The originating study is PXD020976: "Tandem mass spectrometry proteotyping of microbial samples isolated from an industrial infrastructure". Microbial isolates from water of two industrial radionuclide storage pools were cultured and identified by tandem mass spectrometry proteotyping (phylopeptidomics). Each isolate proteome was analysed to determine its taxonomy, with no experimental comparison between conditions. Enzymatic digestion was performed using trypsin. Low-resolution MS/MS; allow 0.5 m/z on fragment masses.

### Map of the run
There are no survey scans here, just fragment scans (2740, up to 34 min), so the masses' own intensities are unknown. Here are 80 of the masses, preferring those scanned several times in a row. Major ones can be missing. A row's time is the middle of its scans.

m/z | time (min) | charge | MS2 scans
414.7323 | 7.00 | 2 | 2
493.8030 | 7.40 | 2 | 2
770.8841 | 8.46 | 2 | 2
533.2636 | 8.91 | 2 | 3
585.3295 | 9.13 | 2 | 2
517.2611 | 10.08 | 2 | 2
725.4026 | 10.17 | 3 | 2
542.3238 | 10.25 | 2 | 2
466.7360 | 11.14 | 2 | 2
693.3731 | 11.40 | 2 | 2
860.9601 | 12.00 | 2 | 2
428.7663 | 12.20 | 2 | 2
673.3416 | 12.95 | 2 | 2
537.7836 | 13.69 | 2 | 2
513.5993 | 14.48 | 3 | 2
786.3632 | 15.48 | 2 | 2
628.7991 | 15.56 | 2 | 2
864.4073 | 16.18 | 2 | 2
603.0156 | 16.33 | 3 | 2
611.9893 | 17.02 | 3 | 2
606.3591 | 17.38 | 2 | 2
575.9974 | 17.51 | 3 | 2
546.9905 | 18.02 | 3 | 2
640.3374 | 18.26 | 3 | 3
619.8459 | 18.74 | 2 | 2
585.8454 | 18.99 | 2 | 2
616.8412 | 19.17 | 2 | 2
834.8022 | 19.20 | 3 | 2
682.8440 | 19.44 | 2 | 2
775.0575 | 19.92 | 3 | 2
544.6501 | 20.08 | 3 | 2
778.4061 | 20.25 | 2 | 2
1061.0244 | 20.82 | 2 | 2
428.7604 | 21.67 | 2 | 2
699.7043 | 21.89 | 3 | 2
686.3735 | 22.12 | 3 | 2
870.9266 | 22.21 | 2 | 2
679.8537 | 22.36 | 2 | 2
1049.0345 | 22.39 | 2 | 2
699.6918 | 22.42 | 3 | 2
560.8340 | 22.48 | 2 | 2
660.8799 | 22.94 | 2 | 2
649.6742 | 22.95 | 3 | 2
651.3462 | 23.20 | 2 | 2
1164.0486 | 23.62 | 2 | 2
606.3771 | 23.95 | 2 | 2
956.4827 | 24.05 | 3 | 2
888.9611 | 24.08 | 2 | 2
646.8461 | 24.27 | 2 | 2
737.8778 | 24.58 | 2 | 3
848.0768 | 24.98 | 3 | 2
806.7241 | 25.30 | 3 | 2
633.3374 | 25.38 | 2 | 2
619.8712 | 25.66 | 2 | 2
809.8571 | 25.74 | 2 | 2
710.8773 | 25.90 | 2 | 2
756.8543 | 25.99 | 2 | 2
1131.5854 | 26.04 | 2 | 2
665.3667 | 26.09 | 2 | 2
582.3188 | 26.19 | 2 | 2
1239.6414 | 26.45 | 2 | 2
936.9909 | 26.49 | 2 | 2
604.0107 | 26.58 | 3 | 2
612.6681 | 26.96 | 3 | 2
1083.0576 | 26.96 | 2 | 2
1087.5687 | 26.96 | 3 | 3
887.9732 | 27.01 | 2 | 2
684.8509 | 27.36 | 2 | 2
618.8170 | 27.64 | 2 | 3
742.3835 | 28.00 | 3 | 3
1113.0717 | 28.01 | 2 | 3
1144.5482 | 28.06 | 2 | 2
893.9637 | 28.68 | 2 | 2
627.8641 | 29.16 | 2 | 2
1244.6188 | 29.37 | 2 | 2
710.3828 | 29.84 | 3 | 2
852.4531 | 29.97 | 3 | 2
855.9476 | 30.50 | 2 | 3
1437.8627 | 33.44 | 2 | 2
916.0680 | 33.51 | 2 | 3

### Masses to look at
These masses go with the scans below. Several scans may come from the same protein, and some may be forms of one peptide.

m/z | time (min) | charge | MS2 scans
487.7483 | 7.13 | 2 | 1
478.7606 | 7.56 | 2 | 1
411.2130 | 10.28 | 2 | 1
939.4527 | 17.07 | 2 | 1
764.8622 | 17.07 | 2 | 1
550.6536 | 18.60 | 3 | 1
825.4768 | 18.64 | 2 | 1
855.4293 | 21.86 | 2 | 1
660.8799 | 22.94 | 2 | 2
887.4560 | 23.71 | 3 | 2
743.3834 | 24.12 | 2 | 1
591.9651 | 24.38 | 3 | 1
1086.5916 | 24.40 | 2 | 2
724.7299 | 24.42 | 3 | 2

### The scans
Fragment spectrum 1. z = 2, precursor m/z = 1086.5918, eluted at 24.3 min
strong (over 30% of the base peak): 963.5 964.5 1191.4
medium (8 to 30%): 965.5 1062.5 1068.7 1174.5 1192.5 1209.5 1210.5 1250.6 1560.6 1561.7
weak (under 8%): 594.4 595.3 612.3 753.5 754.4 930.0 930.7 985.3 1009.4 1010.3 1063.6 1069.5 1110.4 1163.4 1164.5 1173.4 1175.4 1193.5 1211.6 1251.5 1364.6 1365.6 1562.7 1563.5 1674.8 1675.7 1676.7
Fragment annotation: b6-H2O 594.4, b6-NH3 595.3, b6 612.3, y6 753.5, y6 iso1 754.4, y17++ 930.0, y8 963.5, y8 iso1 964.5, b10 1009.4, y9 1062.5, y9 iso1 1063.6, b11 1110.4, y10 1163.4, y10 iso1 1164.5, b12-H2O 1191.4, b12-H2O iso1 1192.5, b12 1209.5, b12 iso1 1210.5, y11 1250.6, y11 iso1 1251.5, y12 1364.6, y12 iso1 1365.6, y14 1560.6, y14 iso1 1561.7, y15 1674.8, y15 iso1 1675.7
Sequence: TLVIANPVNSTVPIC(cam)AEVFK
Estimated probability: 90%
From: Malate dehydrogenase (LEL_02659, A0A168IEQ7, Akanthomyces lecanii)

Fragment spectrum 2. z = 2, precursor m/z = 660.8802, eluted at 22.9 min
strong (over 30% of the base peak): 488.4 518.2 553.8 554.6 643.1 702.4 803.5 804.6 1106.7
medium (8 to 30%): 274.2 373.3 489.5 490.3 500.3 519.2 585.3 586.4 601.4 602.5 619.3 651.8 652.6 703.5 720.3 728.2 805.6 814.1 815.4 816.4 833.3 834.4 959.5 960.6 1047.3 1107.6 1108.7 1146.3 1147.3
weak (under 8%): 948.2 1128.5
Fragment annotation: y2 274.2, y3 373.3, y4 488.4, y4 iso1 489.5, a5 490.3, b5-H2O 500.3, b5 518.2, b5 iso1 519.2, y10++ 553.8, y5 601.4, y5 iso1 602.5, b6 619.3, precursor-H2O++ 651.8, y6 702.4, y6 iso1 703.5, b7 720.3, y7 803.5, y7 iso1 804.6, b8-H2O 815.4, b8 833.3, b8 iso1 834.4, b9 948.2, y9 959.5, y9 iso1 960.6, b10 1047.3, y10 1106.7, y10 iso1 1107.6, b11-H2O 1128.5
Sequence: TLFGVTTLDVVR
Estimated probability: 99%
From: Malate dehydrogenase (LEL_02659, A0A168IEQ7, Akanthomyces lecanii)

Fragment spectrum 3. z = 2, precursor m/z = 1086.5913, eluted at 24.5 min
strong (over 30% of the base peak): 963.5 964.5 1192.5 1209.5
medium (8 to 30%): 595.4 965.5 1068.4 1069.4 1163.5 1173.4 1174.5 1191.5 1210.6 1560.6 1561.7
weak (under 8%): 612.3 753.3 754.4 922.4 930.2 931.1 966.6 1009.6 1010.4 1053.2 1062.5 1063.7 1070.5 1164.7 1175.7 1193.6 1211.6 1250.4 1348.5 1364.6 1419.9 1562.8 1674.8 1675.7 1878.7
The same precursor as scan 1 and at about the same time. The peaks in common include scan 1's y6, y8, y9, y10, y11, y12, y14 and y15.
Fragment annotation: b6-NH3 595.4, b6 612.3, y6 753.3, b9 922.4, y8 963.5, y8 iso1 964.5, b10 1009.6, b10 iso1 1010.4, y9 1062.5, y10 1163.5, y10 iso1 1164.7, b12-H2O 1191.5, b12-NH3 1192.5, b12-NH3 iso1 1193.6, b12 1209.5, b12 iso1 1210.6, y11 1250.4, y12 1364.6, b14 1419.9, y14 1560.6, y14 iso1 1561.7, y15 1674.8, y15 iso1 1675.7
Sequence: TLVIANPVNSTVPIC(cam)AEVFK
Estimated probability: 99%
From: Malate dehydrogenase (LEL_02659, A0A168IEQ7, Akanthomyces lecanii)

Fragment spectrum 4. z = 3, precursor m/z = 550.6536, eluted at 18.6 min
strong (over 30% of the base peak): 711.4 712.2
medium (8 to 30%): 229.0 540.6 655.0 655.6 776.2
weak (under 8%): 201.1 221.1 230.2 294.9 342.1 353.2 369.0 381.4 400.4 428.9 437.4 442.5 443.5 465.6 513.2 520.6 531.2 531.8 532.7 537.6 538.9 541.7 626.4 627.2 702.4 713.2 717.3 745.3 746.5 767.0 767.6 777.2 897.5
Fragment annotation: a2 201.1, b2 229.0, b3 342.1, y8++ 442.5, y13++ 655.0, y14++ 711.4, y15++ 776.2
Sequence: VELGPDGVKEILPVGK
Estimated probability: 99%
From: Malate dehydrogenase (LEL_02659, A0A168IEQ7, Akanthomyces lecanii)

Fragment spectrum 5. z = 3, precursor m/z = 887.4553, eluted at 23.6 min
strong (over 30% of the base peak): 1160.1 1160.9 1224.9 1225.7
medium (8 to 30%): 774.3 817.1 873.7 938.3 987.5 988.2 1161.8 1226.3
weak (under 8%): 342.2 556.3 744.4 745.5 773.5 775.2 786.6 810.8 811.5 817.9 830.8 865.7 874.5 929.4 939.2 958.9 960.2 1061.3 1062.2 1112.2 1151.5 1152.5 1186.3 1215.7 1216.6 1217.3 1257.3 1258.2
Fragment annotation: b3 342.2, y6 744.4, b7 786.6, y21+++ 817.1, y15++ 873.7, y16++ 938.3, y17++ 987.5, y18++ 1061.3, y20++ 1160.1, y21-H2O++ 1215.7, y21++ 1224.9
Sequence: VIEPTFVESPLYKDQGIEFFSSK
Estimated probability: 90%
From: Malate dehydrogenase (LEL_02659, A0A168IEQ7, Akanthomyces lecanii)

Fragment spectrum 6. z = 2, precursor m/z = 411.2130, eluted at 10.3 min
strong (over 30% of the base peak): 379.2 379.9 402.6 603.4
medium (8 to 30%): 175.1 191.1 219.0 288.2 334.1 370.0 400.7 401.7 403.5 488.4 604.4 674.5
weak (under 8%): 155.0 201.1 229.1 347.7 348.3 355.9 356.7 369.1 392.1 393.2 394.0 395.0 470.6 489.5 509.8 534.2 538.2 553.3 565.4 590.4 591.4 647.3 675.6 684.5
Fragment annotation: y1 175.1, a2 191.1, b2-H2O 201.1, b2 219.0, y2 288.2, b3 334.1, a4 393.2, precursor-H2O++ 402.6, y4 488.4, y4 iso1 489.5, b5 534.2, y5 603.4, y5 iso1 604.4, b6 647.3, y6 674.5, y6 iso1 675.6
Sequence: M(ox)ADSLLR
Estimated probability: 99%
From: Malate dehydrogenase (LEL_02659, A0A168IEQ7, Akanthomyces lecanii)

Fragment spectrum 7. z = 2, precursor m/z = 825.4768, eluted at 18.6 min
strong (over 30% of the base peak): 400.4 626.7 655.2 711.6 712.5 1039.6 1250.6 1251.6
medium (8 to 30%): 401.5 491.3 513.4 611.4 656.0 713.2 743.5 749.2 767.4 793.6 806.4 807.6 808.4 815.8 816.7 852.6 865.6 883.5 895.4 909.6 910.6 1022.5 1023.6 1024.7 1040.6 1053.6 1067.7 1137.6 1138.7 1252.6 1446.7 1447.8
Fragment annotation: y4 400.4, y4 iso1 401.5, y5 513.4, b6 611.4, y12++ or y6 626.7, y13++ 655.2, y14++ 711.6, b8-H2O 749.2, b8 767.4, precursor-H2O++ 816.7, y8-H2O 865.6, y8 883.5, b9 895.4, y10-NH3 1022.5, y10 1039.6, y10 iso1 1040.6, b11 1137.6, b11 iso1 1138.7, b12 1250.6, b14 1446.7, b14 iso1 1447.8
Sequence: VELGPDGVKEILPVGK
Estimated probability: 99%
From: Malate dehydrogenase (LEL_02659, A0A168IEQ7, Akanthomyces lecanii)

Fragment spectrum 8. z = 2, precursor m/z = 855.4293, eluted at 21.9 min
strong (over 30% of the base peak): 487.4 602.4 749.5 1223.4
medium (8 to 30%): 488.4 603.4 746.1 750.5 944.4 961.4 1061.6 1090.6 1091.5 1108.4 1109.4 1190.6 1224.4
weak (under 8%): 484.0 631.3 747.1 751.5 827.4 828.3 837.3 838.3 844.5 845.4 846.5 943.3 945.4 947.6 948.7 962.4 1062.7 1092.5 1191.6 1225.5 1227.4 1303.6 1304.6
Fragment annotation: y4 487.4, y4 iso1 488.4, y5 602.4, y5 iso1 603.4, b6-H2O 631.3, y6 749.5, y6 iso1 750.5, b8-H2O 844.5, b8-NH3 845.4, b9-NH3 944.4, b9-NH3 iso1 945.4, y8 947.6, b9 961.4, b9 iso1 962.4, y9 1061.6, y9 iso1 1062.7, b10-H2O 1090.6, b10-NH3 1091.5, b10-NH3 iso1 1092.5, b10 1108.4, b10 iso1 1109.4, y10 1190.6, y10 iso1 1191.6, b11 1223.4, b11 iso1 1224.4
Sequence: YGSVLENVVFDPNTR
Estimated probability: 99%
From: Phosphoenolpyruvate carboxykinase (ATP) (LEL_02854, A0A162KSX6, Akanthomyces lecanii)

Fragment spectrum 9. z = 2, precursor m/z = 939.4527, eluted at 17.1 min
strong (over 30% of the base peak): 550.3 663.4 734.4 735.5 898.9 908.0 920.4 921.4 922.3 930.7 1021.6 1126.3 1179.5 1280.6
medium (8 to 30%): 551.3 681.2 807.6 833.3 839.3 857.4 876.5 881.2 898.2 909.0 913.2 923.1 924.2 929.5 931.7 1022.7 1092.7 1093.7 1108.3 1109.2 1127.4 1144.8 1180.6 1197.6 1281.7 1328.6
Fragment annotation: y5 550.3, y5 iso1 551.3, y6 663.4, b6-H2O 681.2, y7 734.4, y7 iso1 735.5, y16++ 807.6, y8 833.3, b8-H2O 839.3, b8 857.4, y9 920.4, precursor-H2O++ 930.7, y10 1021.6, y10 iso1 1022.7, y11 1092.7, y12 1179.5, y12 iso1 1180.6, y13 1280.6, y13 iso1 1281.7, b13 1328.6
Sequence: YTEGM(ox)TSATSVAINFAAK
Estimated probability: 99%
From: Phosphoenolpyruvate carboxykinase (ATP) (LEL_02854, A0A162KSX6, Akanthomyces lecanii)

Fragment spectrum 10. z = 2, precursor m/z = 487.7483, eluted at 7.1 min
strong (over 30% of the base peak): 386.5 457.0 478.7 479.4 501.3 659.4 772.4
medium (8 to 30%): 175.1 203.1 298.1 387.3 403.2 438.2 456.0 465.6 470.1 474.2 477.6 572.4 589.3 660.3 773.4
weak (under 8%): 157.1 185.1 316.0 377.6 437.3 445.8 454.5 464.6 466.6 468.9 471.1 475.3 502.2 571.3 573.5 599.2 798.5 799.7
Fragment annotation: y1-H2O 157.1, y1 or a2 175.1, b2-H2O 185.1, b2 203.1, b3-H2O 298.1, y7++ or y3 386.5, b4 403.2, y8++ 437.3, b5 474.2, b5 iso1 475.3, precursor-H2O++ 478.7, y4 501.3, y4 iso1 502.2, b6-H2O 571.3, y5 572.4, y5 iso1 573.5, b6 589.3, y6 659.4, y6 iso1 660.3, y7 772.4, y7 iso1 773.4
Sequence: TTLSADPNR
Estimated probability: 99%
From: Phosphoenolpyruvate carboxykinase (ATP) (LEL_02854, A0A162KSX6, Akanthomyces lecanii)

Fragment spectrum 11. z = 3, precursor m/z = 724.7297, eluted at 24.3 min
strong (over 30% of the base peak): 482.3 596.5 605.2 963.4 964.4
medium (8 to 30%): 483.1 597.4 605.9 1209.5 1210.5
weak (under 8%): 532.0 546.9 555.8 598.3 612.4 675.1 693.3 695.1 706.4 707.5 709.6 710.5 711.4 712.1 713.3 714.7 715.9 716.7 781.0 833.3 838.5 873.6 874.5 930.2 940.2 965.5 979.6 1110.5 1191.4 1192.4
The same neutral mass as scan 3, in a different charge state and at about the same time. Recurring here: scan 3's b6, b12 and y8.
Fragment annotation: y8++ 482.3, b11++ 555.8, b12-H2O++ 596.5, b12++ 605.2, b6 612.4, y14++ 781.0, y16++ 873.6, y17++ 930.2, y8 963.4, y8 iso1 964.4, y18++ 979.6, b11 1110.5, b12 1209.5, b12 iso1 1210.5
Sequence: TLVIANPVNSTVPIC(cam)AEVFK
Estimated probability: 90%
From: Malate dehydrogenase (LEL_02659, A0A168IEQ7, Akanthomyces lecanii)

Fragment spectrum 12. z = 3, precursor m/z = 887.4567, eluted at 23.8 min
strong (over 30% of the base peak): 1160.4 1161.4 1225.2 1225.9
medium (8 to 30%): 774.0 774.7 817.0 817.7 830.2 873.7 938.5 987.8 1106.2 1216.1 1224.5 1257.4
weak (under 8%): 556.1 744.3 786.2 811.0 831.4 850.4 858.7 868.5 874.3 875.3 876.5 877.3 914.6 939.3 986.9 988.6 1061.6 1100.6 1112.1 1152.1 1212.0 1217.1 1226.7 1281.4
The same precursor as scan 5 and at about the same time. Recurring here: scan 5's y6, y15++, y16++, y17++, y20++, y21++ and y21+++.
Fragment annotation: y6 744.3, y20+++ 774.0, y21+++ 817.0, y14++ 830.2, y15++ 873.7, y8 914.6, y16++ 938.5, y17++ 987.8, y20++ 1160.4, y21++ 1224.5, b22++ 1257.4, y22++ 1281.4
Sequence: VIEPTFVESPLYKDQGIEFFSSK
Estimated probability: 90%
From: Malate dehydrogenase (LEL_02659, A0A168IEQ7, Akanthomyces lecanii)

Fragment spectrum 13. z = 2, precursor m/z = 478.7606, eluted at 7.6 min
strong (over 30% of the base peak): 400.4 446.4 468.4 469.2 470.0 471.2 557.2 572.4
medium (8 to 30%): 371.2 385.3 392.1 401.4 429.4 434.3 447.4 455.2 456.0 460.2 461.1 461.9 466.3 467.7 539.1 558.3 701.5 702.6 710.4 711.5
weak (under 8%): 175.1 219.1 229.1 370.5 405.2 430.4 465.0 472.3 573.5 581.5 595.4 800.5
Fragment annotation: y1 175.1, b4 385.3, y4 400.4, y4 iso1 401.4, b5-H2O 468.4, precursor-H2O++ 470.0, b6 557.2, b6 iso1 558.3, y6 572.4, y6 iso1 573.5, y7 701.5, y7 iso1 702.6, y8 800.5
Sequence: GVVETAPAGR
Estimated probability: 99%
From: 3-hydroxyisobutyrate dehydrogenase (LEL_03644, A0A162KUZ7, Akanthomyces lecanii)

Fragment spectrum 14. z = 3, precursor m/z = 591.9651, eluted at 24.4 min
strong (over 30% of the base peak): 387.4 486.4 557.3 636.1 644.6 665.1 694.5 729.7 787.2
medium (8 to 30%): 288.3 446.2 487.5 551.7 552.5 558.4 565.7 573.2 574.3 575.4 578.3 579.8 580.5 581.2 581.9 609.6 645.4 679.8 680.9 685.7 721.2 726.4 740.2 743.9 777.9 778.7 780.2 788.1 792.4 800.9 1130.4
Fragment annotation: y2 288.3, y3 387.4, b4 446.2, y4 486.4, y4 iso1 487.5, y5 557.3, y5 iso1 558.4, b9++ 565.7, b10++ 609.6, b11-H2O++ 636.1, y6 644.6, y11++ 665.1, b12++ 694.5, y12++ 729.7, b6 740.2, b13++ 743.9, y13++ 787.2, b9 1130.4
Sequence: SNDEFFKDFSAVVLR
Estimated probability: 99%
From: Peroxidase (LEL_03522, A0A168J5P7, Akanthomyces lecanii)

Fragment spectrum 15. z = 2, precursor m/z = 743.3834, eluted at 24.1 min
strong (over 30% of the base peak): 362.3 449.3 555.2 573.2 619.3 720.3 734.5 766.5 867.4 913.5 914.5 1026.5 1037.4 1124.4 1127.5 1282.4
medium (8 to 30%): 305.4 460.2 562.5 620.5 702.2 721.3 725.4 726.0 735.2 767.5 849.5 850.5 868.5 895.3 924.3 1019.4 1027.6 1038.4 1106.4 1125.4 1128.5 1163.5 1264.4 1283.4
Fragment annotation: y3 305.4, y4 362.3, y5 449.3, b5 460.2, b6-H2O 555.2, y6 562.5, b6 573.2, y7 619.3, y7 iso1 620.5, b7-H2O 702.2, b7 720.3, b7 iso1 721.3, precursor-H2O++ 734.5, y8 766.5, y8 iso1 767.5, b8-H2O 849.5, b8-H2O iso1 850.5, b8 867.4, b8 iso1 868.5, y9 913.5, y9 iso1 914.5, b9 924.3, b10-H2O 1019.4, y10 1026.5, y10 iso1 1027.6, b10 1037.4, b10 iso1 1038.4, b11-H2O 1106.4, b11 1124.4, b11 iso1 1125.4, y11 1127.5, y11 iso1 1128.5, b12-H2O 1163.5, b13-H2O 1264.4, b13 1282.4, b13 iso1 1283.4
Sequence: SGDVTLFFGLSGTGK
Estimated probability: 99%
From: Phosphoenolpyruvate carboxykinase (ATP) (LEL_02854, A0A162KSX6, Akanthomyces lecanii)

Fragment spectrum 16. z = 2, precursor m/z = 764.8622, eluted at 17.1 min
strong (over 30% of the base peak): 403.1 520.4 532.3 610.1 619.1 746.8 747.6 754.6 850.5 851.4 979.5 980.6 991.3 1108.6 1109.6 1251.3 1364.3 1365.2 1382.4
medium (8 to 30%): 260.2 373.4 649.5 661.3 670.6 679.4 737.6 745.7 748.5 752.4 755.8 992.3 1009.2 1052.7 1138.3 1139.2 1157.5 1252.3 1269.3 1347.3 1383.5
Fragment annotation: y2 260.2, y3 373.4, b3-H2O 403.1, y4 520.4, b4-H2O 532.3, y10++ 619.1, y5 649.5, b5-H2O 661.3, b5 679.4, y7 850.5, y7 iso1 851.4, y8 979.5, y8 iso1 980.6, b8-H2O 991.3, b8-H2O iso1 992.3, b8 1009.2, y9 1108.6, y9 iso1 1109.6, b9-H2O 1138.3, b9-NH3 1139.2, b10 1269.3, b11 1382.4, b11 iso1 1383.5
Sequence: EYQEESNEFLLK
Estimated probability: 99%
From: Cytochrome c oxidase polypeptide V (LEL_05984, A0A168GC68, Akanthomyces lecanii)

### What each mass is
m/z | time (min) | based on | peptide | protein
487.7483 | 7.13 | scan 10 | TTLSADPNR | Phosphoenolpyruvate carboxykinase (ATP) (A0A162KSX6)
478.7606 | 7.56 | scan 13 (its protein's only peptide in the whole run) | GVVETAPAGR | 3-hydroxyisobutyrate dehydrogenase (A0A162KUZ7) (rests on one peptide)
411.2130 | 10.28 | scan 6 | M(ox)ADSLLR | Malate dehydrogenase (A0A168IEQ7)
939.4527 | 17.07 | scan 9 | YTEGM(ox)TSATSVAINFAAK | Phosphoenolpyruvate carboxykinase (ATP) (A0A162KSX6)
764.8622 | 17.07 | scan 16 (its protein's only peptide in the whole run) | EYQEESNEFLLK | Cytochrome c oxidase polypeptide V (A0A168GC68) (rests on one peptide)
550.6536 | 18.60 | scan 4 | VELGPDGVKEILPVGK | Malate dehydrogenase (A0A168IEQ7)
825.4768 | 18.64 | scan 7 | VELGPDGVKEILPVGK | Malate dehydrogenase (A0A168IEQ7)
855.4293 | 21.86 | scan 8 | YGSVLENVVFDPNTR | Phosphoenolpyruvate carboxykinase (ATP) (A0A162KSX6)
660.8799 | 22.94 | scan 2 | TLFGVTTLDVVR | Malate dehydrogenase (A0A168IEQ7)
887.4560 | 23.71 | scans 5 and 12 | VIEPTFVESPLYKDQGIEFFSSK | Malate dehydrogenase (A0A168IEQ7)
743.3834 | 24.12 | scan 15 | SGDVTLFFGLSGTGK | Phosphoenolpyruvate carboxykinase (ATP) (A0A162KSX6)
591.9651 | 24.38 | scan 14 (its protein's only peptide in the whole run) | SNDEFFKDFSAVVLR | Peroxidase (A0A168J5P7) (rests on one peptide)
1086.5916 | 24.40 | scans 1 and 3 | TLVIANPVNSTVPIC(cam)AEVFK | Malate dehydrogenase (A0A168IEQ7)
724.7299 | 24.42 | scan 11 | TLVIANPVNSTVPIC(cam)AEVFK | Malate dehydrogenase (A0A168IEQ7)

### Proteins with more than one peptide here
- Scans 1, 2, 3, 4, 5, 6, 7, 11 and 12: 5 peptides of Malate dehydrogenase (LEL_02659, A0A168IEQ7, Akanthomyces lecanii). These scans cover residues 133-152, 161-172, 251-257 and 264-302 of its 333 residues.
- Scans 8, 9, 10 and 15: 4 peptides of Phosphoenolpyruvate carboxykinase (ATP) (LEL_02854, A0A162KSX6, Akanthomyces lecanii). These scans cover residues 222-239, 282-305 and 348-362 of its 588 residues.